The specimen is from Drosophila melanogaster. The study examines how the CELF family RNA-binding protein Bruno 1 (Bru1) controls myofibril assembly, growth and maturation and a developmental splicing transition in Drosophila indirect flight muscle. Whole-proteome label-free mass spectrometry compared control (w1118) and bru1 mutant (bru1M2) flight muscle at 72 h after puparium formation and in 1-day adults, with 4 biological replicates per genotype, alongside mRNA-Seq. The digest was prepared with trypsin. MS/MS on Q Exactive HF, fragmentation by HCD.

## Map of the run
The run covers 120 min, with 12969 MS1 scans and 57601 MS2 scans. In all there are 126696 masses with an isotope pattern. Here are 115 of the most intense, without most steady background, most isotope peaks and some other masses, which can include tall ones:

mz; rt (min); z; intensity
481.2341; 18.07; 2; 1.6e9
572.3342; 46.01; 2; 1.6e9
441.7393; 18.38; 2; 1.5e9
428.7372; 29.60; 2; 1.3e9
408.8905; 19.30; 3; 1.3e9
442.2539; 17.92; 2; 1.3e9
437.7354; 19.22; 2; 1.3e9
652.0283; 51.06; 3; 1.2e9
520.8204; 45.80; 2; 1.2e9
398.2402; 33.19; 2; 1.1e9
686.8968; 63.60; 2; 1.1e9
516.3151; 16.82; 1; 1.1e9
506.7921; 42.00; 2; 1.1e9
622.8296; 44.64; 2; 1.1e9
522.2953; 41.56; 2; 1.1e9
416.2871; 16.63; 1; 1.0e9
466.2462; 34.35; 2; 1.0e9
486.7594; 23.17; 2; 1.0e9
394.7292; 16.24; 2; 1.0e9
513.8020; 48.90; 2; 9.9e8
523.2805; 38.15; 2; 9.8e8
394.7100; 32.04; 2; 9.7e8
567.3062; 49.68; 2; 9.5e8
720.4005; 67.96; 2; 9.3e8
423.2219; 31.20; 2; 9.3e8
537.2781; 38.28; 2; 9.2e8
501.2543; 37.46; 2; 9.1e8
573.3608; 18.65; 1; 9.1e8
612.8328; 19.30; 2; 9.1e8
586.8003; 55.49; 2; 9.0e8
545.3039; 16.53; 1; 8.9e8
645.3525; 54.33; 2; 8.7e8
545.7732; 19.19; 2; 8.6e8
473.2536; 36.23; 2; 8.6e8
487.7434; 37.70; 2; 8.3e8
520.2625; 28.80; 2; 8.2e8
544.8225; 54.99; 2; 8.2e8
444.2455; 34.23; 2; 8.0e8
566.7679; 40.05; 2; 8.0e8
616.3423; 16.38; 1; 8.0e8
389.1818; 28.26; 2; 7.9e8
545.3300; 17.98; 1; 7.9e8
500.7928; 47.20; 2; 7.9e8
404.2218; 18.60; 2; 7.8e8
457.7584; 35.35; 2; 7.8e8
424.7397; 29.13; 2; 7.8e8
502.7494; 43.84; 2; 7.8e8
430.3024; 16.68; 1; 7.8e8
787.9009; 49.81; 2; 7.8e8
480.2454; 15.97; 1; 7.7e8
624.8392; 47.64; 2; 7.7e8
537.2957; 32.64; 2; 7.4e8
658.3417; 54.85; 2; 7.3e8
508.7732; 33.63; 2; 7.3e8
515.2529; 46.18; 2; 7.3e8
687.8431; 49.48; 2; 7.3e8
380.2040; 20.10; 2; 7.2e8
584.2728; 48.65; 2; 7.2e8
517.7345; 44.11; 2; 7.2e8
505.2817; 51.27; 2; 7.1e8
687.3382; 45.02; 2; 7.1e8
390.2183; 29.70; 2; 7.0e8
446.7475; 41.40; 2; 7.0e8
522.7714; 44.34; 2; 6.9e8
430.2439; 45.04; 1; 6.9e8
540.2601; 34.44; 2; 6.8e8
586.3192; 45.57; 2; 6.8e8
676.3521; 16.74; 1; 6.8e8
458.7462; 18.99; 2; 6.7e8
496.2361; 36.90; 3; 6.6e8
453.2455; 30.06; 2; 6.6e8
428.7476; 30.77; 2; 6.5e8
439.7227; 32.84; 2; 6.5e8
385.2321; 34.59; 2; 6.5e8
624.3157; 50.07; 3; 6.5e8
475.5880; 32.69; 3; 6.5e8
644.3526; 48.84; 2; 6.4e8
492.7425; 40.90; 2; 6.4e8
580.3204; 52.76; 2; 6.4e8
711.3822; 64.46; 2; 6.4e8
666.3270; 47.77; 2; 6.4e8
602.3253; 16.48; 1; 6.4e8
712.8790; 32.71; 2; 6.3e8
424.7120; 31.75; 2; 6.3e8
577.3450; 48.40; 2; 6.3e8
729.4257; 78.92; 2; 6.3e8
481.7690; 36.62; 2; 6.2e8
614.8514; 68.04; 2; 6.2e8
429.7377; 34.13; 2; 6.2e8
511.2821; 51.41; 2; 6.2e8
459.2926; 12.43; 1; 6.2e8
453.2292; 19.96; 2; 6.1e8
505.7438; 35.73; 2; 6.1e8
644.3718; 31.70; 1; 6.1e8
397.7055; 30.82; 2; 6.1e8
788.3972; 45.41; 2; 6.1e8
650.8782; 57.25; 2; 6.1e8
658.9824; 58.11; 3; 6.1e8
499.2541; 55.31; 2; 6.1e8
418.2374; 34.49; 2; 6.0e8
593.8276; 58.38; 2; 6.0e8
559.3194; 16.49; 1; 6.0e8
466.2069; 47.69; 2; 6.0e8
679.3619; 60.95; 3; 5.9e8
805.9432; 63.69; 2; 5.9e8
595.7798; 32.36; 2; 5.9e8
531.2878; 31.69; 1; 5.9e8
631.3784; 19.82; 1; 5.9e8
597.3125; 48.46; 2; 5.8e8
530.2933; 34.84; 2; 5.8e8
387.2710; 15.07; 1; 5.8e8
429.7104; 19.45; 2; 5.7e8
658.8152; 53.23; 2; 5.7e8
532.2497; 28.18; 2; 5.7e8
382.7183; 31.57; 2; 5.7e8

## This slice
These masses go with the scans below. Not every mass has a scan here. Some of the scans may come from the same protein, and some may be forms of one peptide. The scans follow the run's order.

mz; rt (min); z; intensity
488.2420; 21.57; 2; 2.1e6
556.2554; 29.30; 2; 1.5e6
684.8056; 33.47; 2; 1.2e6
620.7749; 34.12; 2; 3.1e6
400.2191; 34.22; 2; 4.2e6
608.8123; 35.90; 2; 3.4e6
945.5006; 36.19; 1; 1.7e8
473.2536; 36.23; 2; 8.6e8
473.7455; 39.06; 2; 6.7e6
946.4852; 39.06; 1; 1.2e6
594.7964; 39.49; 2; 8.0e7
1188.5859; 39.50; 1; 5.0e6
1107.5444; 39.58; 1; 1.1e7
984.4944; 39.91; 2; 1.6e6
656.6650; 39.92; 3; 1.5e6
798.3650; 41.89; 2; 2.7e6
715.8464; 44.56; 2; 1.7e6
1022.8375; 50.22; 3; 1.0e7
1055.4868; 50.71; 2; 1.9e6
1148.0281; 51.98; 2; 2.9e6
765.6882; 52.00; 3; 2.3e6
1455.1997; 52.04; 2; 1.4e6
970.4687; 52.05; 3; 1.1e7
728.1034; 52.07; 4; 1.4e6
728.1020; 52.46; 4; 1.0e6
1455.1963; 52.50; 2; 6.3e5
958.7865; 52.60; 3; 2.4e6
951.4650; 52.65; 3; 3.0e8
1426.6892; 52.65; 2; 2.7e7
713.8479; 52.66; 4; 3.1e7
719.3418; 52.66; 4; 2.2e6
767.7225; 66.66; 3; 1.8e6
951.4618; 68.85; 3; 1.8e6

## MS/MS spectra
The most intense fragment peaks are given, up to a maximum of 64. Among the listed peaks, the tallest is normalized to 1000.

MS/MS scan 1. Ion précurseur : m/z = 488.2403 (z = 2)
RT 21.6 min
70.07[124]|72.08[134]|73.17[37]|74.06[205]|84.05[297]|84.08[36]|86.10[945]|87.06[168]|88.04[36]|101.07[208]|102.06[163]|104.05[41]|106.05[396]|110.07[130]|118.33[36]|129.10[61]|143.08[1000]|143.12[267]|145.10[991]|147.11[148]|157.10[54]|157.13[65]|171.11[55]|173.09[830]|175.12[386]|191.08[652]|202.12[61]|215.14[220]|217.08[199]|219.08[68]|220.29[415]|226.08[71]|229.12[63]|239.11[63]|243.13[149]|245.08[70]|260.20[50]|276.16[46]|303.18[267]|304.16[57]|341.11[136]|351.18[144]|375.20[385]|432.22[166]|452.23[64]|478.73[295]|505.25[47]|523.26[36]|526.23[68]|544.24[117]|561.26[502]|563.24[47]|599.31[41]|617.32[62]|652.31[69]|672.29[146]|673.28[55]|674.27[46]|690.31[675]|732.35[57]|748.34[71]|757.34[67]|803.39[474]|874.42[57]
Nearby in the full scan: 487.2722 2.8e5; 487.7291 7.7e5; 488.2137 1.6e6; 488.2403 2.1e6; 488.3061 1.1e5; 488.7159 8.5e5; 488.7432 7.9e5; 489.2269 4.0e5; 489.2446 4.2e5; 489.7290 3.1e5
Ions assigned: 74.06 [a1], 84.05 [imm(E-H2O)], 86.10 [imm(L/I)], 101.07 [imm(Q)], 102.06 [imm(E)], 145.10 [a2], 173.09 [b2], 175.12 [y1], 215.14 [internal LE-CO], 243.13 [internal LE], 303.18 [y2], 432.22 [y3], 544.24 [y4-NH3], 561.26 [y4], 672.29 [y5-H2O], 673.28 [y5-NH3], 690.31 [y5], 803.39 [y6], 874.42 [y7]
Ranked matches:
#1 TALEEEQR (high, 99%)
Source protein: Myosin heavy chain, muscle (Mhc, P05661)

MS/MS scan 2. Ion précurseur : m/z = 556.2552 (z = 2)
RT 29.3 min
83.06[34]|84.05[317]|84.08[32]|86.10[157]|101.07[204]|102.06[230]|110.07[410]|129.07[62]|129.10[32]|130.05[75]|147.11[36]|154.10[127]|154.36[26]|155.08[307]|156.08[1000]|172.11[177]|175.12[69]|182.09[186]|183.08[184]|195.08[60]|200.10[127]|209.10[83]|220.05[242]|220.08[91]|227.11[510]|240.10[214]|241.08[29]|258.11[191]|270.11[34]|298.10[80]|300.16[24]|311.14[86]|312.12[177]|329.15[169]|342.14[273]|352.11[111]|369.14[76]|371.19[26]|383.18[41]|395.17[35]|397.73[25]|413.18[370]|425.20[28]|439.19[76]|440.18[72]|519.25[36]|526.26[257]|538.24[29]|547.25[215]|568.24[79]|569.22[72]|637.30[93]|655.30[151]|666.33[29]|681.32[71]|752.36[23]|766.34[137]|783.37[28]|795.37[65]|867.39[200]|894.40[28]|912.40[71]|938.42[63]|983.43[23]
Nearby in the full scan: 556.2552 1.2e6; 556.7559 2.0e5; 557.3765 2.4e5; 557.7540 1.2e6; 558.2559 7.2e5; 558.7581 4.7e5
Ions assigned: 84.05 [imm(E-H2O)], 86.10 [imm(L/I)], 101.07 [a1], 102.06 [imm(E)], 110.07 [imm(H)], 156.08 [y1], 172.11 [a2], 182.09 [b2-H2O], 183.08 [b2-NH3], 200.10 [b2], 209.10 [y2-H2O], 227.11 [y2], 240.10 [internal EQ-H2O], 258.11 [internal EQ], 300.16 [internal LAD], 311.14 [b3-H2O], 312.12 [b3-NH3], 329.15 [b3], 342.14 [y3], 371.19 [internal QEL], 383.18 [y7-H2O++], 395.17 [y4-H2O], 413.18 [y4], 439.19 [b4-H2O], 440.18 [b4-NH3], 526.26 [y5], 547.25 [parent-H2O++], 568.24 [b5-H2O], 569.22 [b5-NH3], 637.30 [y6-H2O], 655.30 [y6], 681.32 [b6-H2O], 752.36 [b7-H2O], 766.34 [y7-NH3], 783.37 [y7], 867.39 [b8-H2O], 894.40 [y8-H2O], 912.40 [y8], 938.42 [b9-H2O]
Ranked matches:
#1 QAEQELADAH (high, 99%)
Source protein: Myosin heavy chain, muscle (Mhc, P05661)

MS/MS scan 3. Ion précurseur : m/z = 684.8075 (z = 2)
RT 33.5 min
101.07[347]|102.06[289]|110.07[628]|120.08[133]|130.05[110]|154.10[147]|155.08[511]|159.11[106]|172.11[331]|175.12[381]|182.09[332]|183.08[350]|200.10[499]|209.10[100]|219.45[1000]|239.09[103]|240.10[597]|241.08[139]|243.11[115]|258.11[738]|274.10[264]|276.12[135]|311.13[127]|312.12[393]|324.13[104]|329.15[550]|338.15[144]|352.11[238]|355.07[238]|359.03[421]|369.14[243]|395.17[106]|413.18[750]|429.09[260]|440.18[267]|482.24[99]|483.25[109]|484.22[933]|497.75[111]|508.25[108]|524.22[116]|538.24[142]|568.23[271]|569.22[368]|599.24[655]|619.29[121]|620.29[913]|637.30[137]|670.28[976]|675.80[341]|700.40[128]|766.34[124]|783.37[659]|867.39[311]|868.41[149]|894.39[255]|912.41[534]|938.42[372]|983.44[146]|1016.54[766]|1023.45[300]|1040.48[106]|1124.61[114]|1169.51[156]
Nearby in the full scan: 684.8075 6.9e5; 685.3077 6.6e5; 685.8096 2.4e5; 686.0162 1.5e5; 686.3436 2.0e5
Relative to scan 2, this peptide measures about 257.10 Da heavier. Shared peaks include scan 2's b2 and b3. Moved by the same mass: that scan's y1 to 413.18 (y3 here), y2 to 484.22 (y4 here), y3 to 599.24 (y5 here), y4 to 670.28 (y6 here), y5 to 783.37 (y7 here).
Ions assigned: 101.07 [a1], 102.06 [imm(E)], 110.07 [imm(H)], 130.05 [y1-NH3], 172.11 [a2], 182.09 [b2-H2O], 183.08 [b2-NH3], 200.10 [b2], 209.10 [internal AH], 258.11 [y2-H2O], 276.12 [y2], 311.13 [b3-H2O], 312.12 [b3-NH3], 329.15 [b3], 338.15 [internal AHE], 395.17 [y3-H2O], 413.18 [y3], 440.18 [b4-NH3], 484.22 [y4], 538.24 [b10-H2O++], 568.23 [b5-H2O], 569.22 [b5-NH3], 599.24 [y5], 670.28 [y6], 675.80 [parent-H2O++], 766.34 [y7-NH3], 783.37 [y7], 867.39 [b8-H2O], 894.39 [y8-H2O], 912.41 [y8], 938.42 [b9-H2O], 1023.45 [y9-NH3], 1040.48 [y9], 1169.51 [y10]
Ranked matches:
#1 QAEQELADAHEQ (high, 99%)
Source protein: Myosin heavy chain, muscle (Mhc, P05661)

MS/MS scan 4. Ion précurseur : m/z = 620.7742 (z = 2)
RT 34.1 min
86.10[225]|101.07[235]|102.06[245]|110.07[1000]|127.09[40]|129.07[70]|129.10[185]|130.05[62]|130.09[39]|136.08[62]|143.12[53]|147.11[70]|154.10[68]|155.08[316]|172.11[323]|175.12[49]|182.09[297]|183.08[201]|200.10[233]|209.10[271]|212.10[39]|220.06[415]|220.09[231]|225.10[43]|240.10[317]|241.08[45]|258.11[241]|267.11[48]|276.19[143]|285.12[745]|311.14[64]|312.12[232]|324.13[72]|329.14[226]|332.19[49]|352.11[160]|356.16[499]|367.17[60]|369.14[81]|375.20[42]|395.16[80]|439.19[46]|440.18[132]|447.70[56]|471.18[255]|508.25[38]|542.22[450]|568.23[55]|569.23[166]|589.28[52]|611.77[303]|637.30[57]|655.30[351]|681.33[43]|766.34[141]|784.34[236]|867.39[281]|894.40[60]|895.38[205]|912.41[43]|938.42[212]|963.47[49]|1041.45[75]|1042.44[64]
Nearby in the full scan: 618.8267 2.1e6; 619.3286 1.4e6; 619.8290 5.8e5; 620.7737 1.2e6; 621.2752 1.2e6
Compared with scan 3, this peptide measures about 128.07 Da lighter. Shared peaks include scan 3's b2 and b3. Shifted by that mass: scan 3's y3 to 285.12 (y2 here), y4 to 356.16 (y3 here), y5 to 471.18 (y4 here), y6 to 542.22 (y5 here), y7 to 655.30 (y6 here).
Ions assigned: 86.10 [imm(L/I)], 101.07 [a1], 102.06 [imm(E)], 110.07 [imm(H)], 130.05 [y1-H2O], 172.11 [a2], 182.09 [b2-H2O], 183.08 [b2-NH3], 200.10 [b2], 209.10 [internal AH], 240.10 [internal EQ-H2O], 258.11 [internal EQ], 267.11 [y2-H2O], 285.12 [y2], 311.14 [b3-H2O], 312.12 [b3-NH3], 329.14 [b3], 356.16 [y3], 395.16 [internal ADAH], 439.19 [b4-H2O], 440.18 [b4-NH3], 447.70 [y8-H2O++], 471.18 [y4], 542.22 [y5], 568.23 [b5-H2O], 569.23 [b5-NH3], 611.77 [parent-H2O++], 637.30 [y6-H2O], 655.30 [y6], 766.34 [y7-H2O], 784.34 [y7], 867.39 [b8-H2O], 894.40 [y8-H2O], 895.38 [y8-NH3], 912.41 [y8], 938.42 [b9-H2O], 1041.45 [y9]
Ranked matches:
#1 QAEQELADAHE (high, 99%)
Source protein: Myosin heavy chain, muscle (Mhc, P05661)

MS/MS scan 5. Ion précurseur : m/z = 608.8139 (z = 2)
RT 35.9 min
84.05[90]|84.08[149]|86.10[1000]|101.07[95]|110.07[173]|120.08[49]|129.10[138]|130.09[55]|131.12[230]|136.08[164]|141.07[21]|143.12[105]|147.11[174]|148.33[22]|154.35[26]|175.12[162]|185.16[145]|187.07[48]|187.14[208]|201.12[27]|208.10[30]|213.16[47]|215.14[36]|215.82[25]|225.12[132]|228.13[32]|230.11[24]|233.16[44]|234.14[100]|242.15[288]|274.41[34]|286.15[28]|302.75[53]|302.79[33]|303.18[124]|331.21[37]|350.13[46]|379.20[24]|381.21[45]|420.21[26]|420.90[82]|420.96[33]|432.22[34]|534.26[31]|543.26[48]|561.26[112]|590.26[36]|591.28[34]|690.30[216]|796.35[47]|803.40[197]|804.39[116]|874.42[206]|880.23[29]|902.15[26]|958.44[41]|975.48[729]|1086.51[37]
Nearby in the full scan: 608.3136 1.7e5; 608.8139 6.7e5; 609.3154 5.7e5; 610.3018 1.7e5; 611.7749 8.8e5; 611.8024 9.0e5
Relative to scan 1, the neutral mass is about 241.15 Da heavier. Recurring here: that scan's y1, y2, y3, y4, y5, y6 and y7.
Ions assigned: 84.05 [imm(E-H2O)], 86.10 [imm(L/I)], 101.07 [imm(Q)], 175.12 [y1], 225.12 [b2-NH3], 230.11 [internal QT], 242.15 [b2], 286.15 [y2-NH3], 303.18 [y2], 432.22 [y3], 543.26 [y4-H2O], 561.26 [y4], 690.30 [y5], 803.40 [y6], 874.42 [y7], 958.44 [y8-NH3], 975.48 [y8], 1086.51 [y9-NH3]
Ranked matches:
#1 IQTALEEEQR (high, 99%)
Source protein: Myosin heavy chain, muscle (Mhc, P05661)

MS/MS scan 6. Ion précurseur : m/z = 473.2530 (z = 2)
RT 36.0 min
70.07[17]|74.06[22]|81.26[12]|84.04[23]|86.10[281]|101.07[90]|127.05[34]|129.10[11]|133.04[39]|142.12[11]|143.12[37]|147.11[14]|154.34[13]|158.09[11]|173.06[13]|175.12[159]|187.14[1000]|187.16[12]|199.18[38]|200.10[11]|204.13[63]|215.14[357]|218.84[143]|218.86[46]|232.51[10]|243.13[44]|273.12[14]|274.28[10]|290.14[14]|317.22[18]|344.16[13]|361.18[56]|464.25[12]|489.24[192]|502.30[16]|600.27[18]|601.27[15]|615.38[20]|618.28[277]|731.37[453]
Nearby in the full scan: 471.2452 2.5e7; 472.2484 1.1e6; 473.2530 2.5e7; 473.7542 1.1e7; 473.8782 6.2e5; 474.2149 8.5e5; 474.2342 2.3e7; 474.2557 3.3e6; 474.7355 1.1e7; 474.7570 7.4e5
Ions assigned: 74.06 [a1], 84.04 [imm(E-H2O)], 86.10 [imm(L/I)], 101.07 [imm(Q)], 158.09 [y1-NH3], 175.12 [y1], 187.14 [a2], 200.10 [internal QA], 215.14 [b2], 243.13 [internal LE], 273.12 [y2-NH3], 290.14 [y2], 344.16 [y3-NH3], 361.18 [y3], 464.25 [parent-H2O++], 489.24 [y4], 600.27 [y5-H2O], 618.28 [y5], 731.37 [y6]
Ranked matches:
#1 TLLEQADR (high, 99%)
Source protein: Myosin heavy chain, muscle (Mhc, P05661)

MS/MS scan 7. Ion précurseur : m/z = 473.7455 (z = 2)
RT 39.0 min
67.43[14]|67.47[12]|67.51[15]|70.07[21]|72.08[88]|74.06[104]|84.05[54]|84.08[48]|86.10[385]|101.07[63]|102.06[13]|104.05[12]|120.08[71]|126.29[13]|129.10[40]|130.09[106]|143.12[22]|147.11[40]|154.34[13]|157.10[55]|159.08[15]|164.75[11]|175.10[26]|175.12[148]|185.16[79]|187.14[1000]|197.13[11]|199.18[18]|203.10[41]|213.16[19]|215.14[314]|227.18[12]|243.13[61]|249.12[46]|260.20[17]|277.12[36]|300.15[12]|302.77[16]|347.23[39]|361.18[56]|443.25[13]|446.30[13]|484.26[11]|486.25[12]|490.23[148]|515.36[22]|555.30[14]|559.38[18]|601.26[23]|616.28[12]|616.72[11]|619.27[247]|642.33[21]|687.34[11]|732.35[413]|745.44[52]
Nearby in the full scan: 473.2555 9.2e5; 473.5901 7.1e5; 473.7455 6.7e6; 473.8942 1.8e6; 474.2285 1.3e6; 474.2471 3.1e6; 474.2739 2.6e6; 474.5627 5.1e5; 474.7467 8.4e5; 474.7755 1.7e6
Relative to scan 6, this peptide measures about 0.99 Da heavier. Shared peaks include scan 6's b2, y1 and y3. Shifted by that mass: that scan's y4 to 490.23, y5 to 619.27, y6 to 732.35.
Ions assigned: 74.06 [a1], 84.05 [imm(E-H2O)], 86.10 [imm(L/I)], 102.06 [imm(E)], 175.12 [y1], 187.14 [a2], 197.13 [b2-H2O], 199.18 [internal LL-CO], 215.14 [b2], 227.18 [internal LL], 243.13 [internal LE], 361.18 [y3], 490.23 [y4], 601.26 [y5-H2O], 619.27 [y5], 732.35 [y6]
Ranked matches:
#1 TLLEQ(+0.98)ADR (high, 99%)
Source protein: Myosin heavy chain, muscle (Mhc, P05661)

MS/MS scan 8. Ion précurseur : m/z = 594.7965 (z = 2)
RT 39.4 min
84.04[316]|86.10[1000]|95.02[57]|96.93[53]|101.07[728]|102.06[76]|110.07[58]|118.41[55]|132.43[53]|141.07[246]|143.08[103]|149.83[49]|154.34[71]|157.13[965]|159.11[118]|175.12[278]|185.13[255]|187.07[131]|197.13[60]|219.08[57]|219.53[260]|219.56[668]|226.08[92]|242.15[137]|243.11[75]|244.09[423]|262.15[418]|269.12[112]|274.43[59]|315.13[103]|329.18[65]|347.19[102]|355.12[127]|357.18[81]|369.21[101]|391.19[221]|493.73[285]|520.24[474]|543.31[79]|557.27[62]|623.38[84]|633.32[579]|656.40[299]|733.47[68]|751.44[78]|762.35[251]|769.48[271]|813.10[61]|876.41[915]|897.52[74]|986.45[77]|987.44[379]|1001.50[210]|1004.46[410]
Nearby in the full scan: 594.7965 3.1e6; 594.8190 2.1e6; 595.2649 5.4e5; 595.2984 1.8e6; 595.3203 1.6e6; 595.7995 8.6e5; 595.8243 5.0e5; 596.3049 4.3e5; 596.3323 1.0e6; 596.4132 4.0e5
Ions assigned: 84.04 [imm(E-H2O)], 86.10 [imm(L/I)], 101.07 [imm(Q)], 102.06 [imm(E)], 157.13 [a2], 175.12 [y1], 185.13 [b2], 226.08 [internal NE-H2O], 242.15 [internal LQ], 243.11 [internal QN], 244.09 [internal NE], 262.15 [y2], 357.18 [internal NEL], 391.19 [y3], 493.73 [y8-H2O++], 520.24 [y4], 633.32 [y5], 762.35 [y6], 876.41 [y7], 986.45 [y8-H2O], 987.44 [y8-NH3], 1004.46 [y8]
Ranked matches:
#1 ALQNELEESR (high, 99%)
Source protein: Myosin heavy chain, muscle (Mhc, P05661)

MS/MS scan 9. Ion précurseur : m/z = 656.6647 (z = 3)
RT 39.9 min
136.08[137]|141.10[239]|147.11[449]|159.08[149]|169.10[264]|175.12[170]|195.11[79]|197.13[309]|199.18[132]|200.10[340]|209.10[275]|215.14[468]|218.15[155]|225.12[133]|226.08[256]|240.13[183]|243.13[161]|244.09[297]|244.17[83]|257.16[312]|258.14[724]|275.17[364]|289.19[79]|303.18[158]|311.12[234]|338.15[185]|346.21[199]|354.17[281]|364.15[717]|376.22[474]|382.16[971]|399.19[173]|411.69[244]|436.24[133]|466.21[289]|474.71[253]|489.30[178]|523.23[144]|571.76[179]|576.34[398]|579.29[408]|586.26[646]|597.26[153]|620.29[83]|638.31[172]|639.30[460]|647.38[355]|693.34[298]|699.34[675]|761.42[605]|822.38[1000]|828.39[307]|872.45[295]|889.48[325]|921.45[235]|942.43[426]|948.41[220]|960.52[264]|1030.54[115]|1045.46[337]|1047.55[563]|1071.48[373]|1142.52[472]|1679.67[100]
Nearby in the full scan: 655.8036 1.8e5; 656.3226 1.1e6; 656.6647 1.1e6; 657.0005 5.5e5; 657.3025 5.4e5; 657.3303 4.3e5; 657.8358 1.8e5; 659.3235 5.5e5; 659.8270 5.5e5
Ions assigned: 147.11 [y1], 209.10 [b2], 218.15 [y2], 240.13 [internal VSA-H2O], 258.14 [internal VSA], 289.19 [y3], 338.15 [b3], 376.22 [y4], 411.69 [b7++], 436.24 [y9-H2O++], 466.21 [b4], 489.30 [y5], 576.34 [y6], 579.29 [b5], 647.38 [y7], 693.34 [b6], 761.42 [y8], 822.38 [b7], 872.45 [y9-NH3], 889.48 [y9], 921.45 [b8], 960.52 [y10], 1030.54 [y11-NH3], 1047.55 [y11]
Ranked matches:
#1 AHEQLNEVSAQNASISAAK (high, 99%)
Source protein: Myosin heavy chain, muscle (Mhc, P05661)

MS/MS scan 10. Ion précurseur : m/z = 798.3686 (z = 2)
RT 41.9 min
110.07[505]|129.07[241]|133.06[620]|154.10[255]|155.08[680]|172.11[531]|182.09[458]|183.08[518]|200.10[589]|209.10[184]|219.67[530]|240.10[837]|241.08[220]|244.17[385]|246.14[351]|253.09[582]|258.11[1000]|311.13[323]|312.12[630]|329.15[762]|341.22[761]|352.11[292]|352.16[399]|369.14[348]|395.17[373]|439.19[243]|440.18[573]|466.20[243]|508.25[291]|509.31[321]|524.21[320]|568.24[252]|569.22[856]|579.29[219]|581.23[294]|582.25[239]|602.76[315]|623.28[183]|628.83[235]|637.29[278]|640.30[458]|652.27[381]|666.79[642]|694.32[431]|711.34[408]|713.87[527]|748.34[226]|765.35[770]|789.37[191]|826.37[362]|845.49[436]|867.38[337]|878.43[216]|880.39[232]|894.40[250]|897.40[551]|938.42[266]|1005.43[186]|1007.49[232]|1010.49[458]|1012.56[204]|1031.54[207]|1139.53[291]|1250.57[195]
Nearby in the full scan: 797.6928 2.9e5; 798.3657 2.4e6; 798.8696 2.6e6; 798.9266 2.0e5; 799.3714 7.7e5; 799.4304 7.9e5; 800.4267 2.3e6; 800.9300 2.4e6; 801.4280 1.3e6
Relative to scan 3, the neutral mass is about 227.12 Da heavier. The peaks in common include scan 3's b2 and b3. Shifted by that mass: scan 3's y3 to 640.30 (y5 here), y4 to 711.34 (y6 here), y5 to 826.37 (y7 here), y6 to 897.40 (y8 here), y7 to 1010.49 (y9 here).
Ions assigned: 110.07 [imm(H)], 133.06 [y1], 172.11 [a2], 182.09 [b2-H2O], 183.08 [b2-NH3], 200.10 [b2], 209.10 [internal AH], 240.10 [internal EQ-H2O], 246.14 [y2], 258.11 [internal EQ], 311.13 [b3-H2O], 312.12 [b3-NH3], 329.15 [b3], 395.17 [internal HEQ], 439.19 [b4-H2O], 440.18 [b4-NH3], 466.20 [internal AHEQ], 508.25 [internal HEQL], 568.24 [b5-H2O], 569.22 [b5-NH3], 602.76 [b11-H2O++], 623.28 [y5-NH3], 640.30 [y5], 666.79 [b12-H2O++], 694.32 [y6-NH3], 711.34 [y6], 789.37 [parent-H2O++], 826.37 [y7], 867.38 [b8-H2O], 897.40 [y8], 938.42 [b9-H2O], 1010.49 [y9], 1139.53 [y10], 1250.57 [y11-NH3]
Ranked matches:
#1 QAEQELADAHEQLN (high, 99%)
Source protein: Myosin heavy chain, muscle (Mhc, P05661)

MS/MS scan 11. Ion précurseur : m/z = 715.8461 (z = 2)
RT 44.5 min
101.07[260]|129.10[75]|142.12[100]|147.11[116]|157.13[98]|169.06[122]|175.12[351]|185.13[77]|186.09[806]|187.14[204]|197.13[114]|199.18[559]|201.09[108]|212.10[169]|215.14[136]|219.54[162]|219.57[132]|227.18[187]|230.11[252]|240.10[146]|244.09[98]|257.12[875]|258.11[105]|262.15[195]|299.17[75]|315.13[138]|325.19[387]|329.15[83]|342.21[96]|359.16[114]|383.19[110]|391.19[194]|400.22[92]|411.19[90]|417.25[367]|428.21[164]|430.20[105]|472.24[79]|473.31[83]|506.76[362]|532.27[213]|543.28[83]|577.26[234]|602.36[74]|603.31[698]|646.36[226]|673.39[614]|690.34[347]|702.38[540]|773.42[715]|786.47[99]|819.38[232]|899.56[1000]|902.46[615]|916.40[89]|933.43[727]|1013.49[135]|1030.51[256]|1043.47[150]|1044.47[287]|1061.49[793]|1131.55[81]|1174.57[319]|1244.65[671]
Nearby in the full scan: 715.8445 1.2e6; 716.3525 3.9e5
Relative to scan 8, this peptide measures about 242.10 Da heavier. The peaks in common include that scan's y1, y2 and y3.
Ions assigned: 101.07 [imm(Q)], 169.06 [b2-NH3], 175.12 [y1], 186.09 [b2], 240.10 [b3-NH3], 257.12 [b3], 262.15 [y2], 299.17 [internal NAL], 391.19 [y3], 577.26 [y4], 690.34 [y5], 819.38 [y6], 916.40 [y7-NH3], 933.43 [y7], 1043.47 [y8-H2O], 1044.47 [y8-NH3], 1061.49 [y8], 1174.57 [y9]
Ranked matches:
#1 ANALQNELE(+57.02)ESR (medium, 70%)
Source protein: Myosin heavy chain, muscle (Mhc, P05661), if the peptide is right

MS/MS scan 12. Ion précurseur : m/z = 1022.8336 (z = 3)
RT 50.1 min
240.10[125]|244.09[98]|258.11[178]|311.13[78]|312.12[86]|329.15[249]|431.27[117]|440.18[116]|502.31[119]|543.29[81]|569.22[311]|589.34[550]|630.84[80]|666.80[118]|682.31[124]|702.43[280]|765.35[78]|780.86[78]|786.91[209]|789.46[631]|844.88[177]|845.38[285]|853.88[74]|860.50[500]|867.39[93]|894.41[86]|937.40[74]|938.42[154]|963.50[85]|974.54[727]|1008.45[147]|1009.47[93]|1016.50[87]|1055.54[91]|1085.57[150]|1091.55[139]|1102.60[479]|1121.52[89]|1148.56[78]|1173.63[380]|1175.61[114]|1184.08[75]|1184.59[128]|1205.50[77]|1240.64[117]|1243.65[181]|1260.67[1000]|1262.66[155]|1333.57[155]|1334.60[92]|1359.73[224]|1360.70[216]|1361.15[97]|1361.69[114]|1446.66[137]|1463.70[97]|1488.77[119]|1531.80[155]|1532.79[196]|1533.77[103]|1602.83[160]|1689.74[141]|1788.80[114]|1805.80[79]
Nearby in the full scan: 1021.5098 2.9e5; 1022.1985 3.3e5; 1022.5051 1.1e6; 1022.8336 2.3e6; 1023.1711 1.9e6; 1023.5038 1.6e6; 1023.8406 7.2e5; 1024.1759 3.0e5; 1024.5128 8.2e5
Ions assigned: 258.11 [internal ADA], 311.13 [b3-H2O], 312.12 [b3-NH3], 329.15 [b3], 440.18 [b4-NH3], 543.29 [y10-H2O++], 569.22 [b5-NH3], 666.80 [b12-H2O++], 682.31 [b6-NH3], 780.86 [b14-NH3++], 844.88 [b15-H2O++], 845.38 [b15-NH3++], 853.88 [b15++], 867.39 [b8-H2O], 894.41 [b16-H2O++], 938.42 [b9-H2O], 1085.57 [y10-H2O], 1091.55 [y20++], 1184.59 [y22++], 1205.50 [b11-NH3], 1243.65 [y12-H2O], 1333.57 [b12-NH3], 1360.70 [y13], 1361.15 [y25-NH3++], 1446.66 [b27++], 1463.70 [b13], 1689.74 [b15-NH3], 1788.80 [b16-NH3], 1805.80 [b16]
Ranked matches:
#1 QAEQELADAHEQLNEVSAQNASISAAK(+58.01)R (very low, 30%)
Source protein: Myosin heavy chain, muscle (Mhc, P05661), if the peptide is right

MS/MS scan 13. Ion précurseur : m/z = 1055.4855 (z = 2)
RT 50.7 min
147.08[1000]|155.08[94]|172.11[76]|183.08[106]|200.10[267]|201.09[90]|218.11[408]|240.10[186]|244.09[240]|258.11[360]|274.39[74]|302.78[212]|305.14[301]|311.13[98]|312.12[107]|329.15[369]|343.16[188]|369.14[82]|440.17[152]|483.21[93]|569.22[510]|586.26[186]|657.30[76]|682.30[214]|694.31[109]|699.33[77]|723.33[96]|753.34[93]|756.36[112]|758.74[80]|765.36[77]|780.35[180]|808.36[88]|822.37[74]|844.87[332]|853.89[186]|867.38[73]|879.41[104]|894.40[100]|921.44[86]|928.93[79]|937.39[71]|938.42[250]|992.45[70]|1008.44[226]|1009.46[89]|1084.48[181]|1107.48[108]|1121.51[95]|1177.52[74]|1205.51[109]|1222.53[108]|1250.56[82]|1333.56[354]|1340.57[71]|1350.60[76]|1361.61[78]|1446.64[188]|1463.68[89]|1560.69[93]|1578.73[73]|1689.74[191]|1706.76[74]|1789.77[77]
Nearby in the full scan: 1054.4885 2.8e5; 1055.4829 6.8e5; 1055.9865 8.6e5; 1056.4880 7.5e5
Ions assigned: 147.08 [y1], 172.11 [a2], 183.08 [b2-NH3], 200.10 [b2], 201.09 [y2-NH3], 218.11 [y2], 240.10 [internal EQ-H2O], 244.09 [internal NE], 258.11 [internal EQ], 305.14 [y3], 311.13 [b3-H2O], 312.12 [b3-NH3], 329.15 [b3], 343.16 [internal NEV], 569.22 [b5-NH3], 682.30 [b6-NH3], 699.33 [b6], 723.33 [b13-H2O++], 753.34 [b7-NH3], 780.35 [b14-H2O++], 844.87 [b15-H2O++], 853.89 [b15++], 867.38 [b8-H2O], 938.42 [b9-H2O], 1205.51 [b11-NH3], 1222.53 [b11], 1333.56 [b12-NH3], 1350.60 [b12], 1446.64 [b13-NH3], 1463.68 [b13], 1560.69 [b14-NH3], 1689.74 [b15-NH3], 1706.76 [b15]
Ranked matches:
#1 QAEQELADAHEQLNEVSAQ (high, 99%)
Source protein: Myosin heavy chain, muscle (Mhc, P05661)

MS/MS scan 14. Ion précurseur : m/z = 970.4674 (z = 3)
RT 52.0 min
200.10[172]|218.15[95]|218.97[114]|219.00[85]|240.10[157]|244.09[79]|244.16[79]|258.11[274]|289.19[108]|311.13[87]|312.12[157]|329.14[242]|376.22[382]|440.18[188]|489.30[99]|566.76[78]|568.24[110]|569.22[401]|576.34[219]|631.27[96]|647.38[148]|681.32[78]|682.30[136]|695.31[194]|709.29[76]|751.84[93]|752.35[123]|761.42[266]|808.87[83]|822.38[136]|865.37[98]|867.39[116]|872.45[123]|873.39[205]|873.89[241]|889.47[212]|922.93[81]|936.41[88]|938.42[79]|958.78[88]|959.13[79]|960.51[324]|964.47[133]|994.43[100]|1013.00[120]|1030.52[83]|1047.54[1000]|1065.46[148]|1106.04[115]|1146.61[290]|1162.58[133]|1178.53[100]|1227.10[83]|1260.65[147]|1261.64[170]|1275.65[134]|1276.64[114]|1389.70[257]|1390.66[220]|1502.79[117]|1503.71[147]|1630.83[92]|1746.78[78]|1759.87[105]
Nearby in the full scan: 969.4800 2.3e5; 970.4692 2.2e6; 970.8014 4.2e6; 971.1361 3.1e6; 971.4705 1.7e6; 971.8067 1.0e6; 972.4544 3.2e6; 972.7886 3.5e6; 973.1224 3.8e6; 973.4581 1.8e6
Relative to scan 9, the neutral mass is about 941.41 Da heavier. Shared peaks include that scan's y4, y5, y6, y7, y8, y9, y10 and y11.
Ions assigned: 200.10 [b2], 218.15 [y2], 240.10 [internal EQ-H2O], 244.09 [internal NE], 258.11 [internal EQ], 289.19 [y3], 311.13 [b3-H2O], 312.12 [b3-NH3], 329.14 [b3], 376.22 [y4], 440.18 [b4-NH3], 489.30 [y5], 566.76 [b10-H2O++], 568.24 [b5-H2O], 569.22 [b5-NH3], 576.34 [y6], 631.27 [b11-H2O++], 647.38 [y7], 681.32 [b6-H2O], 682.30 [b6-NH3], 695.31 [b12-H2O++], 751.84 [b13-H2O++], 752.35 [b7-H2O], 761.42 [y8], 808.87 [b14-H2O++], 867.39 [b8-H2O], 872.45 [y9-NH3], 873.39 [b15-H2O++], 873.89 [b15-NH3++], 889.47 [y9], 922.93 [b16-H2O++], 938.42 [b9-H2O], 960.51 [y10], 964.47 [parent-H2O+++], 1013.00 [y19++], 1030.52 [y11-NH3], 1047.54 [y11], 1106.04 [y21++], 1146.61 [y12], 1162.58 [y22++], 1227.10 [y23++], 1275.65 [y13], 1389.70 [y14], 1502.79 [y15], 1630.83 [y16], 1759.87 [y17]
Ranked matches:
#1 QAEQELADAH(+57.02)EQLNEVSAQNASISAAK (medium, 65%)
#2 QAEQELADAHE(+57.02)QLNEVSAQNASISAAK (very low, 10%)
Source protein: Myosin heavy chain, muscle (Mhc, P05661), if the peptide is right

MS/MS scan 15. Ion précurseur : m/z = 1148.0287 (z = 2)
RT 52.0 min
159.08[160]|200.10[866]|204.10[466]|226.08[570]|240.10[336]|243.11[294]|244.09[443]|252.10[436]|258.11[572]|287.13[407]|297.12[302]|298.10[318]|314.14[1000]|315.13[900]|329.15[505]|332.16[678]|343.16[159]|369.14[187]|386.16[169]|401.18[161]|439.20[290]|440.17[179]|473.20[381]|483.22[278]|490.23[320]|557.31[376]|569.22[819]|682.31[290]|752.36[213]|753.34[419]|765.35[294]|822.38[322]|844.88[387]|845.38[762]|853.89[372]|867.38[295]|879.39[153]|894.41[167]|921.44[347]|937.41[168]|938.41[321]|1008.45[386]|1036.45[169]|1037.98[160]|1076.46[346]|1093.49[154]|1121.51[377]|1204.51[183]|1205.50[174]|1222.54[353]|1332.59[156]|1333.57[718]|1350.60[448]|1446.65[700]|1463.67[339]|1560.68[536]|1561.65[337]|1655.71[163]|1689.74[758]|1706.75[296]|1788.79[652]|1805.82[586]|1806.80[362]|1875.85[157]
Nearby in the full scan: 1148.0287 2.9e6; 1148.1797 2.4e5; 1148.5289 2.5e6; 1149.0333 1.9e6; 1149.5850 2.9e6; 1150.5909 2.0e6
Compared with scan 13, this peptide measures about 185.09 Da heavier. The peaks in common include that scan's b2, b3, b11, b12, b13, b15 and b15++. Moved by the same mass: that scan's y1 to 332.16 (y3 here), y3 to 490.23 (y5 here).
Ions assigned: 159.08 [internal SA], 200.10 [b2], 204.10 [y2], 226.08 [internal NE-H2O], 240.10 [internal EQ-H2O], 243.11 [internal QN], 244.09 [internal NE], 258.11 [internal EQ], 287.13 [internal SAQ], 314.14 [y3-H2O], 315.13 [y3-NH3], 329.15 [b3], 332.16 [y3], 343.16 [internal NEV], 386.16 [y4-NH3], 401.18 [internal SAQN], 439.20 [b4-H2O], 440.17 [b4-NH3], 473.20 [y5-NH3], 490.23 [y5], 569.22 [b5-NH3], 682.31 [b6-NH3], 752.36 [b7-H2O], 753.34 [b7-NH3], 844.88 [b15-H2O++], 845.38 [b15-NH3++], 853.89 [b15++], 867.38 [b8-H2O], 894.41 [b16-H2O++], 938.41 [b9-H2O], 1037.98 [b19-NH3++], 1076.46 [b10-NH3], 1093.49 [b10], 1204.51 [b11-H2O], 1205.50 [b11-NH3], 1222.54 [b11], 1332.59 [b12-H2O], 1333.57 [b12-NH3], 1350.60 [b12], 1446.65 [b13-NH3], 1463.67 [b13], 1560.68 [b14-NH3], 1689.74 [b15-NH3], 1706.75 [b15], 1788.79 [b16-NH3], 1805.82 [b16], 1875.85 [b17-NH3]
Ranked matches:
#1 QAEQELADAHEQLNEVSAQNA (high, 99%)
Source protein: Myosin heavy chain, muscle (Mhc, P05661)

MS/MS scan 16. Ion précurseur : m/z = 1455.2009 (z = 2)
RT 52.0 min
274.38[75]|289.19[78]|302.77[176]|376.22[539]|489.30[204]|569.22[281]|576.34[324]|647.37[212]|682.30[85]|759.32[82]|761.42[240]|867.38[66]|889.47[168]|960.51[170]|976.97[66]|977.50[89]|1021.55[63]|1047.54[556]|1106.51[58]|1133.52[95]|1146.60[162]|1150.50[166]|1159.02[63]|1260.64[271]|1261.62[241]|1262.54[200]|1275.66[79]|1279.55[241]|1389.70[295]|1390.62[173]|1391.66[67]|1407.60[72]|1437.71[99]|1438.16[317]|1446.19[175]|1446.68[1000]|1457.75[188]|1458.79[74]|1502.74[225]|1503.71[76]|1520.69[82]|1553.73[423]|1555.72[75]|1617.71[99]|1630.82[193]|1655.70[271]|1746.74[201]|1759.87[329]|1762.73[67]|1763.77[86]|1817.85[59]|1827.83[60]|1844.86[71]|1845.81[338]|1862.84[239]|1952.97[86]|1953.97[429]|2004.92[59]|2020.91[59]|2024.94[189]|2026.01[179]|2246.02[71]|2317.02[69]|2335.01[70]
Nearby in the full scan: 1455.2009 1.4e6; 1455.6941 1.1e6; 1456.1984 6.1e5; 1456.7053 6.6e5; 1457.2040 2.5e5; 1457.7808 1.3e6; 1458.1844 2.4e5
Against scan 9, the neutral mass is about 941.41 Da heavier. The peaks in common include scan 9's y4, y5, y6, y7, y8, y9, y10 and y11. Shifted by that mass: scan 9's b2 to 1150.50 (b10 here), b3 to 1279.55 (b11 here), b4 to 1407.60 (b12 here), b5 to 1520.69 (b13 here), b7 to 1763.77 (b15 here).
Ions assigned: 289.19 [y3], 376.22 [y4], 489.30 [y5], 569.22 [b5-NH3], 576.34 [y6], 647.37 [y7], 682.30 [b6-NH3], 761.42 [y8], 867.38 [b8-H2O], 889.47 [y9], 960.51 [y10], 977.50 [y18++], 1047.54 [y11], 1146.60 [y12], 1150.50 [b10], 1159.02 [b21-NH3++], 1262.54 [b11-NH3], 1275.66 [y13], 1279.55 [b11], 1389.70 [y14], 1407.60 [b12], 1446.19 [parent-H2O++], 1446.68 [parent-NH3++], 1520.69 [b13], 1617.71 [b14-NH3], 1630.82 [y16], 1746.74 [b15-NH3], 1759.87 [y17], 1763.77 [b15], 1844.86 [b16-H2O], 1845.81 [b16-NH3], 1862.84 [b16], 1953.97 [y18], 2020.91 [b18], 2246.02 [b20-NH3], 2317.02 [b21-NH3]
Ranked matches:
#1 QAEQELADAH(+57.02)EQLNEVSAQNASISAAK (fairly high, 90%)
Source protein: Myosin heavy chain, muscle (Mhc, P05661)

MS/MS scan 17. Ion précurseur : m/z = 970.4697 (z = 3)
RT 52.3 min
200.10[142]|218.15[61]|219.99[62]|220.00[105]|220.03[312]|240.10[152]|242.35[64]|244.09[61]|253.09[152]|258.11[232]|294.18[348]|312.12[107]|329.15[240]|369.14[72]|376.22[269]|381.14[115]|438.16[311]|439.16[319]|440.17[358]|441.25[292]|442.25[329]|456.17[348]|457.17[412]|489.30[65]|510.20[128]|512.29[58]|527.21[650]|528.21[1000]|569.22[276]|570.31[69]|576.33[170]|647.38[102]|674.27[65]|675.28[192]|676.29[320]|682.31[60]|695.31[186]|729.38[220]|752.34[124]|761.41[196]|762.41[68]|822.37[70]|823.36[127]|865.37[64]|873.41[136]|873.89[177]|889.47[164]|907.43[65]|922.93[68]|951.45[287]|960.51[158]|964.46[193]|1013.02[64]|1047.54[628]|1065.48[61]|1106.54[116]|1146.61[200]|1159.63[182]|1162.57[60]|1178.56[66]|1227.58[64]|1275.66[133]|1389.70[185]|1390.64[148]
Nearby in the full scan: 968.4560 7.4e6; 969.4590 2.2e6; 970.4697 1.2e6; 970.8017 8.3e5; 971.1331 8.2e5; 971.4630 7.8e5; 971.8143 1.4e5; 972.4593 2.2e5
Ions assigned: 200.10 [b2], 218.15 [y2], 258.11 [internal ADA], 312.12 [b3-NH3], 329.15 [b3], 376.22 [y4], 489.30 [y5], 569.22 [b5-NH3], 576.33 [y6], 682.31 [b6-NH3], 695.31 [b12-H2O++], 761.41 [y8], 873.89 [b15-NH3++], 889.47 [y9], 922.93 [b16-H2O++], 960.51 [y10], 964.46 [parent-H2O+++], 1047.54 [y11], 1146.61 [y12], 1162.57 [y22++], 1275.66 [y13], 1389.70 [y14]
Ranked matches:
#1 QAEQELADAH(+57.02)EQLNEVSAQNASISAAK (low, 50%)
#2 QAEQELADAHE(+57.02)QLNEVSAQNASISAAK (very low, 15%)
Source protein: Myosin heavy chain, muscle (Mhc, P05661), if the peptide is right

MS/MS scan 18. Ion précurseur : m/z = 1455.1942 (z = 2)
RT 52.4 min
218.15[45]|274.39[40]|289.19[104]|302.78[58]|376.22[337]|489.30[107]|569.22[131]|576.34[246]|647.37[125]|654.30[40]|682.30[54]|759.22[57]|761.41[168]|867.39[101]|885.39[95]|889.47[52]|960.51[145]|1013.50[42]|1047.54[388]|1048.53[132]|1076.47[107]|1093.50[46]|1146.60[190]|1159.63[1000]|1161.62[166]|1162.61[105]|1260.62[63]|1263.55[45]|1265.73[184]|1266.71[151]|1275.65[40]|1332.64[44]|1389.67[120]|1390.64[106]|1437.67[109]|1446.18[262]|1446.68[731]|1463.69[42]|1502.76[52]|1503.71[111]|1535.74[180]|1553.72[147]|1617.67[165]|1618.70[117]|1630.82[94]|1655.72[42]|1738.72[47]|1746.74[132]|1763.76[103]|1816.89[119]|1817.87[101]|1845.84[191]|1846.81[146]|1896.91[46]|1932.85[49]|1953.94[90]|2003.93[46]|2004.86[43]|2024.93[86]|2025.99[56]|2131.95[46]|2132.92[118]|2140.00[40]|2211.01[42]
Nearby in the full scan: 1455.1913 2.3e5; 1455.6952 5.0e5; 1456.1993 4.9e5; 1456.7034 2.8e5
Same precursor as scan 16 and at about the same time. A modification may sit on another residue here, which would move the fragments between the two sites. Shared peaks include that scan's y8, y9, y10, y11, y12, y13, y16 and y18.
Ions assigned: 218.15 [y2], 289.19 [y3], 376.22 [y4], 489.30 [y5], 569.22 [b5-NH3], 576.34 [y6], 647.37 [y7], 682.30 [b6-NH3], 761.41 [y8], 867.39 [b8-H2O], 885.39 [b8], 889.47 [y9], 960.51 [y10], 1047.54 [y11], 1076.47 [b10-NH3], 1093.50 [b10], 1146.60 [y12], 1275.65 [y13], 1446.18 [parent-H2O++], 1446.68 [parent-NH3++], 1502.76 [y15], 1630.82 [y16], 1746.74 [b15-NH3], 1763.76 [b15], 1816.89 [y17], 1845.84 [b16-NH3], 1932.85 [b17-NH3], 1953.94 [y18], 2003.93 [b18-NH3], 2131.95 [b19-NH3], 2140.00 [y20]
Ranked matches:
#1 QAEQELADAHE(+57.02)QLNEVSAQNASISAAK (fairly high, 85%)
Source protein: Myosin heavy chain, muscle (Mhc, P05661)

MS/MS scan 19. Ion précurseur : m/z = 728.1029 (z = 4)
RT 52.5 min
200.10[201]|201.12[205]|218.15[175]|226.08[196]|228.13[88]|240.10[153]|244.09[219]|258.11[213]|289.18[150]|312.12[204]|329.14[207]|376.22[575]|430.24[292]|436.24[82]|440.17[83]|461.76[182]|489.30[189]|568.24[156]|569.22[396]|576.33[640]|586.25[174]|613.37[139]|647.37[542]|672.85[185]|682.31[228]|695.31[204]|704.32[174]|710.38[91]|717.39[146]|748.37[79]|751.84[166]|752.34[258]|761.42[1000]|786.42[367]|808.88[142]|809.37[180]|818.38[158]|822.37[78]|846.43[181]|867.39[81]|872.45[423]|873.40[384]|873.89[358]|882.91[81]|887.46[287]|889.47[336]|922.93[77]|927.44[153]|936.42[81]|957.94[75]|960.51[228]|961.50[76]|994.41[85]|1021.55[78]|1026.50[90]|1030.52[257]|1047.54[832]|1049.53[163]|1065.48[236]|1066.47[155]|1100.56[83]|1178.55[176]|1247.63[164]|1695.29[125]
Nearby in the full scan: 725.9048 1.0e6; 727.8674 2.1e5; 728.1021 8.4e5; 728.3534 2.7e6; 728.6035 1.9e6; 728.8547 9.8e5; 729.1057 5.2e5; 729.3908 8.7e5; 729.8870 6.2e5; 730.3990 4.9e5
The same neutral mass as scan 16, in a different charge state and at about the same time. Shared peaks include scan 16's y4, y5, y6, y7, y8, y9, y10 and y11.
Ions assigned: 200.10 [b2], 201.12 [y2-NH3], 218.15 [y2], 226.08 [internal NE-H2O], 228.13 [internal LN], 240.10 [internal EQ-H2O], 244.09 [internal NE], 258.11 [internal EQ], 289.18 [y3], 312.12 [b3-NH3], 329.14 [b3], 376.22 [y4], 436.24 [y9-H2O++], 440.17 [b4-NH3], 489.30 [y5], 568.24 [b5-H2O], 569.22 [b5-NH3], 576.33 [y6], 586.25 [b5], 647.37 [y7], 682.31 [b6-NH3], 695.31 [b12-H2O++], 704.32 [b12++], 751.84 [b13-H2O++], 752.34 [b13-H2O++ isotope], 761.42 [y8], 867.39 [b8-H2O], 872.45 [y9-NH3], 873.40 [b15-H2O++], 873.89 [b15-NH3++], 889.47 [y9], 922.93 [b16-H2O++], 960.51 [y10], 1030.52 [y11-NH3], 1047.54 [y11]
Ranked matches:
#1 QAEQELADAH(+57.02)EQLNEVSAQNASISAAK (low, 50%)
#2 QAEQELADAHE(+57.02)QLNEVSAQNASISAAK (very low, 15%)
Source protein: Myosin heavy chain, muscle (Mhc, P05661), if the peptide is right

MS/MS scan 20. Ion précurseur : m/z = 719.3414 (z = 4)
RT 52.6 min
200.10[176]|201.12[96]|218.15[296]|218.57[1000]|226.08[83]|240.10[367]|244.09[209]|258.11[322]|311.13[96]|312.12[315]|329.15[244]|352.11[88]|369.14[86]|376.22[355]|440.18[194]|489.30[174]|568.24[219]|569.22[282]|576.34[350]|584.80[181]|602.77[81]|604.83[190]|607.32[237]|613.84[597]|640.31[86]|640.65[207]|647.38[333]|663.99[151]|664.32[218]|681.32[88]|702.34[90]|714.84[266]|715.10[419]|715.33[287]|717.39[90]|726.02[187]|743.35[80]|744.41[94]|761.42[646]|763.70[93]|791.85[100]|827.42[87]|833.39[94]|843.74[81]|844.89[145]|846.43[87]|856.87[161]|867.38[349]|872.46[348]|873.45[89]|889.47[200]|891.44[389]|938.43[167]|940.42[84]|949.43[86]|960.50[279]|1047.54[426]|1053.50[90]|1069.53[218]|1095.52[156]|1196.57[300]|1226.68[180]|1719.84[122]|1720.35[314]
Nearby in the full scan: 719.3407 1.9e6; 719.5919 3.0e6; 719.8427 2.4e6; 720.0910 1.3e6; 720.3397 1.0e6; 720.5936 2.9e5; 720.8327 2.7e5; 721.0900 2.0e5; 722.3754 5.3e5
Relative to scan 18, this peptide measures about 35.04 Da lighter. Shared peaks include that scan's y4, y5, y6, y7, y8, y9, y10 and y11.
Ions assigned: 200.10 [b2], 201.12 [y2-NH3], 218.15 [y2], 240.10 [internal EQ-H2O], 258.11 [internal EQ], 311.13 [b3-H2O], 312.12 [b3-NH3], 329.15 [b3], 376.22 [y4], 440.18 [b4-NH3], 489.30 [y5], 568.24 [b5-H2O], 569.22 [b5-NH3], 576.34 [y6], 602.77 [b11-H2O++], 640.31 [y18+++], 647.38 [y7], 663.99 [y19+++], 664.32 [y19+++ isotope], 681.32 [b6-H2O], 702.34 [y20+++], 714.84 [parent-H2O++++], 715.10 [parent-NH3++++], 726.02 [y21+++], 761.42 [y8], 763.70 [y22+++], 867.38 [b8-H2O], 872.46 [y9-NH3], 889.47 [y9], 891.44 [y17++], 938.43 [b9-H2O], 960.50 [y10], 1047.54 [y11]
Ranked matches:
#1 QAEQELADAHEQLNEVSAQNASISAAK and a sodium ion in place of a proton (+21.982 Da), position not fixed by the fragments (fairly high, 90%)
Source protein: Myosin heavy chain, muscle (Mhc, P05661)

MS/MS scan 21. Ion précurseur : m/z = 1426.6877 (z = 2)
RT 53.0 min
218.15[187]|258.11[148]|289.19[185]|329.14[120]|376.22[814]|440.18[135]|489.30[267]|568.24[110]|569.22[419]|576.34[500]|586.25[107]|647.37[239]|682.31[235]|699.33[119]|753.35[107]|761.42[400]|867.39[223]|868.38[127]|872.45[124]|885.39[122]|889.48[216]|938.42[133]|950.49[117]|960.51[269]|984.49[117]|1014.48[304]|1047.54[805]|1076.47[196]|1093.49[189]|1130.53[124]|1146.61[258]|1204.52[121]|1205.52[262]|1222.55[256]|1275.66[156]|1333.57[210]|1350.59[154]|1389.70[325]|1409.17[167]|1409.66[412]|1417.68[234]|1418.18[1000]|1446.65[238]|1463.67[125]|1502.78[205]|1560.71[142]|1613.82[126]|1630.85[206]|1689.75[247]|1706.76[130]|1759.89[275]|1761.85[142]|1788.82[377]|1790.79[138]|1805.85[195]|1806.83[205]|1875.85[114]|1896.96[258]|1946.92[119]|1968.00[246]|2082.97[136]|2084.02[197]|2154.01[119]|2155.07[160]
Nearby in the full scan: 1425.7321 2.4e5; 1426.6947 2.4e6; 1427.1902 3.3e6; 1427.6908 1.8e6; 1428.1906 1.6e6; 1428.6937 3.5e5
Against scan 18, this peptide measures about 57.01 Da lighter. The peaks in common include scan 18's y8, y9, y10, y11, y12, y13, y15 and y16. Shifted by that mass: that scan's b15 to 1706.76, y17 to 1759.89, y18 to 1896.96.
Ions assigned: 218.15 [y2], 258.11 [internal EQ], 289.19 [y3], 329.14 [b3], 376.22 [y4], 440.18 [b4-NH3], 489.30 [y5], 568.24 [b5-H2O], 569.22 [b5-NH3], 576.34 [y6], 586.25 [b5], 647.37 [y7], 682.31 [b6-NH3], 699.33 [b6], 753.35 [b7-NH3], 761.42 [y8], 867.39 [b8-H2O], 868.38 [b8-NH3], 872.45 [y9-NH3], 885.39 [b8], 889.48 [y9], 938.42 [b9-H2O], 960.51 [y10], 984.49 [y19++], 1047.54 [y11], 1076.47 [b10-NH3], 1093.49 [b10], 1146.61 [y12], 1204.52 [b11-H2O], 1205.52 [b11-NH3], 1222.55 [b11], 1275.66 [y13], 1333.57 [b12-NH3], 1350.59 [b12], 1389.70 [y14], 1417.68 [parent-H2O++], 1418.18 [parent-NH3++], 1446.65 [b13-NH3], 1463.67 [b13], 1502.78 [y15], 1560.71 [b14-NH3], 1613.82 [y16-NH3], 1630.85 [y16], 1689.75 [b15-NH3], 1706.76 [b15], 1759.89 [y17], 1788.82 [b16-NH3], 1805.85 [b16], 1875.85 [b17-NH3], 1896.96 [y18], 1968.00 [y19]
Ranked matches:
#1 QAEQELADAHEQLNEVSAQNASISAAK (high, 99%)
Source protein: Myosin heavy chain, muscle (Mhc, P05661)

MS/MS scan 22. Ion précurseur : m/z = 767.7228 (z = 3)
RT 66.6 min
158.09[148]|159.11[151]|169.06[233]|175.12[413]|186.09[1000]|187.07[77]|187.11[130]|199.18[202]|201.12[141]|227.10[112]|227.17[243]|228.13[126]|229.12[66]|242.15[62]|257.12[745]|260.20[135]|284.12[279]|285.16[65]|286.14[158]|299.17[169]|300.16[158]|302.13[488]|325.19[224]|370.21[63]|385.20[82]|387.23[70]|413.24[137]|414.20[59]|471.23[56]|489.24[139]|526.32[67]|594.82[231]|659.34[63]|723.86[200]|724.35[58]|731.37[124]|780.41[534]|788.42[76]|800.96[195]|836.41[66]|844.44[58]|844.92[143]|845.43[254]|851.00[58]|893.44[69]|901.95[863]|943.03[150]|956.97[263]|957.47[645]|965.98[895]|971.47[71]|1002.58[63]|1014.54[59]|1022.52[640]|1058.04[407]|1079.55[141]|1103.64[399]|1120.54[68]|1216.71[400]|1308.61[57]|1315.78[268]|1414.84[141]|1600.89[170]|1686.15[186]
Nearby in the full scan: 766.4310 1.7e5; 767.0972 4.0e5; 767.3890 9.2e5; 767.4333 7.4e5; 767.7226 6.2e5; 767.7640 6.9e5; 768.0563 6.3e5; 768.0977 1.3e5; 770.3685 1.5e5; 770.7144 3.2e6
Ions assigned: 158.09 [a2], 169.06 [b2-NH3], 175.12 [y1], 186.09 [b2], 187.07 [internal AD], 199.18 [internal LL-CO], 227.17 [internal LL], 242.15 [internal LQ], 257.12 [b3], 299.17 [internal NAL], 370.21 [b4], 471.23 [y4-H2O], 489.24 [y4], 594.82 [y10++], 659.34 [y11++], 723.86 [y12++], 731.37 [y6], 780.41 [y13++], 836.41 [b8-H2O], 844.44 [y7], 844.92 [y14++], 845.43 [y14++ isotope], 893.44 [y15-NH3++], 901.95 [y15++], 956.97 [y16-H2O++], 957.47 [y16-NH3++], 965.98 [y16++], 1022.52 [y17++], 1058.04 [y18++]
Ranked matches:
#1 ANALQNELEESRTLLEQADR with an M+1 precursor (high, 99%)
Source protein: Myosin heavy chain, muscle (Mhc, P05661)

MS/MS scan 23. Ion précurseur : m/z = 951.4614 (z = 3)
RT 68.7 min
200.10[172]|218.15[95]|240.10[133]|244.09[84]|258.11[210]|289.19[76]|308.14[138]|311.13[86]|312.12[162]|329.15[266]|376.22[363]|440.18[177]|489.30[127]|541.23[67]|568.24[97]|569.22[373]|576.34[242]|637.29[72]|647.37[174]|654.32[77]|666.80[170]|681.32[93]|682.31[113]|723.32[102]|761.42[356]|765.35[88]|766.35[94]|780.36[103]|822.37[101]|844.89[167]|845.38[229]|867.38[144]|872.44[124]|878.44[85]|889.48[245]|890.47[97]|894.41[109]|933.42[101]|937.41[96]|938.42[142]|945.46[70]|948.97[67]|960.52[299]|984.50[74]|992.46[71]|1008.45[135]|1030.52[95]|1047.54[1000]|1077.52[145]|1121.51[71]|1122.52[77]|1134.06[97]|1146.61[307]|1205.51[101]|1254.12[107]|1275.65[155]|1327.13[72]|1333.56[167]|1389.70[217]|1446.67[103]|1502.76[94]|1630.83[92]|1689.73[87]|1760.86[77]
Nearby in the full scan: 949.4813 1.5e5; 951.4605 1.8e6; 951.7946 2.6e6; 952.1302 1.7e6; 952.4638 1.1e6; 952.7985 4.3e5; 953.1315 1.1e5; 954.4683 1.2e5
Same neutral mass as scan 21, at another charge, but 16 min later. Shared peaks include that scan's y9, y10, y11, y12, y13, y14, y16 and y19++.
Ions assigned: 200.10 [b2], 218.15 [y2], 240.10 [internal EQ-H2O], 244.09 [internal NE], 258.11 [internal EQ], 289.19 [y3], 311.13 [b3-H2O], 312.12 [b3-NH3], 329.15 [b3], 376.22 [y4], 440.18 [b4-NH3], 489.30 [y5], 568.24 [b5-H2O], 569.22 [b5-NH3], 576.34 [y6], 647.37 [y7], 666.80 [b12-H2O++], 681.32 [b6-H2O], 682.31 [b6-NH3], 761.42 [y8], 780.36 [b14-H2O++], 844.89 [b15-H2O++], 845.38 [b15-NH3++], 867.38 [b8-H2O], 872.44 [y9-NH3], 889.48 [y9], 894.41 [b16-H2O++], 938.42 [b9-H2O], 945.46 [parent-H2O+++], 948.97 [y18++], 960.52 [y10], 984.50 [y19++], 1030.52 [y11-NH3], 1047.54 [y11], 1077.52 [y21++], 1134.06 [y22++], 1146.61 [y12], 1205.51 [b11-NH3], 1275.65 [y13], 1327.13 [y25++], 1333.56 [b12-NH3], 1389.70 [y14], 1630.83 [y16], 1689.73 [b15-NH3]
Ranked matches:
#1 QAEQELADAHEQLNEVSAQNASISAAK (high, 99%)
Source protein: Myosin heavy chain, muscle (Mhc, P05661)

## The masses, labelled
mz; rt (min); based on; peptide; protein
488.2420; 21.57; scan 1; TALEEEQR; Mhc
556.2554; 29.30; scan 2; QAEQELADAH; Mhc
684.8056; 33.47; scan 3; QAEQELADAHEQ; Mhc
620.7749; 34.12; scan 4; QAEQELADAHE; Mhc
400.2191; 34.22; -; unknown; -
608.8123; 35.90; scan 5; IQTALEEEQR; Mhc
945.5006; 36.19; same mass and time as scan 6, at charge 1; TLLEQADR; Mhc
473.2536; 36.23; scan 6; TLLEQADR; Mhc
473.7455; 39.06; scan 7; TLLEQ(+0.98)ADR; Mhc
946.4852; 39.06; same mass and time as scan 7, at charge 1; TLLEQ(+0.98)ADR; Mhc
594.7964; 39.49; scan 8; ALQNELEESR; Mhc
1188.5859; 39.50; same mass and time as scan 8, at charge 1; ALQNELEESR; Mhc
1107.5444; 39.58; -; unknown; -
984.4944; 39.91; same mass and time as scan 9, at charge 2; AHEQLNEVSAQNASISAAK; Mhc
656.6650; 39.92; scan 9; AHEQLNEVSAQNASISAAK; Mhc
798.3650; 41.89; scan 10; QAEQELADAHEQLN; Mhc
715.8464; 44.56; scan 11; ANALQNELE(+57.02)ESR (uncertain); Mhc, if the peptide is right
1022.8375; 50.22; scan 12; QAEQELADAHEQLNEVSAQNASISAAK(+58.01)R (only a guess); Mhc, if the peptide is right
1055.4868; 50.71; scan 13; QAEQELADAHEQLNEVSAQ; Mhc
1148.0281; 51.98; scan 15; QAEQELADAHEQLNEVSAQNA; Mhc
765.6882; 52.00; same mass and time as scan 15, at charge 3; QAEQELADAHEQLNEVSAQNA; Mhc
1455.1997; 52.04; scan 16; QAEQELADAH(+57.02)EQLNEVSAQNASISAAK; Mhc
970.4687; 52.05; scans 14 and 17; QAEQELADAH(+57.02)EQLNEVSAQNASISAAK (uncertain); Mhc, if the peptide is right
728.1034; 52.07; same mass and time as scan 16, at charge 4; QAEQELADAH(+57.02)EQLNEVSAQNASISAAK; Mhc
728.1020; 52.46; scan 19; QAEQELADAH(+57.02)EQLNEVSAQNASISAAK (uncertain); Mhc, if the peptide is right
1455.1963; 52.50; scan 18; QAEQELADAHE(+57.02)QLNEVSAQNASISAAK; Mhc
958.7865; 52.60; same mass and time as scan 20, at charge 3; QAEQELADAHEQLNEVSAQNASISAAK + a sodium ion in place of a proton (+21.982 Da) (site open); Mhc
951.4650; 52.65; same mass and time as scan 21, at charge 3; QAEQELADAHEQLNEVSAQNASISAAK; Mhc
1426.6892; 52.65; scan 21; QAEQELADAHEQLNEVSAQNASISAAK; Mhc
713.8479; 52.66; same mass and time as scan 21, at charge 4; QAEQELADAHEQLNEVSAQNASISAAK; Mhc
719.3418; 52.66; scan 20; QAEQELADAHEQLNEVSAQNASISAAK plus a sodium ion in place of a proton (+21.982 Da), site not determined; Mhc
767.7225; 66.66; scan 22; ANALQNELEESRTLLEQADR with an M+1 precursor; Mhc
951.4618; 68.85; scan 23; QAEQELADAHEQLNEVSAQNASISAAK; Mhc

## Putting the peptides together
- Scans 1, 2, 3, 4, 5, 6, 7, 8, 9, 10, 13, 15, 16, 18, 20, 21, 22 and 23: 13 peptides of Myosin heavy chain, muscle (Mhc, P05661). These scans cover residues 1652-1661, 1677-1696 and 1700-1726 of its 1962 residues. Scans 11, 12, 14, 17 and 19 may belong here too.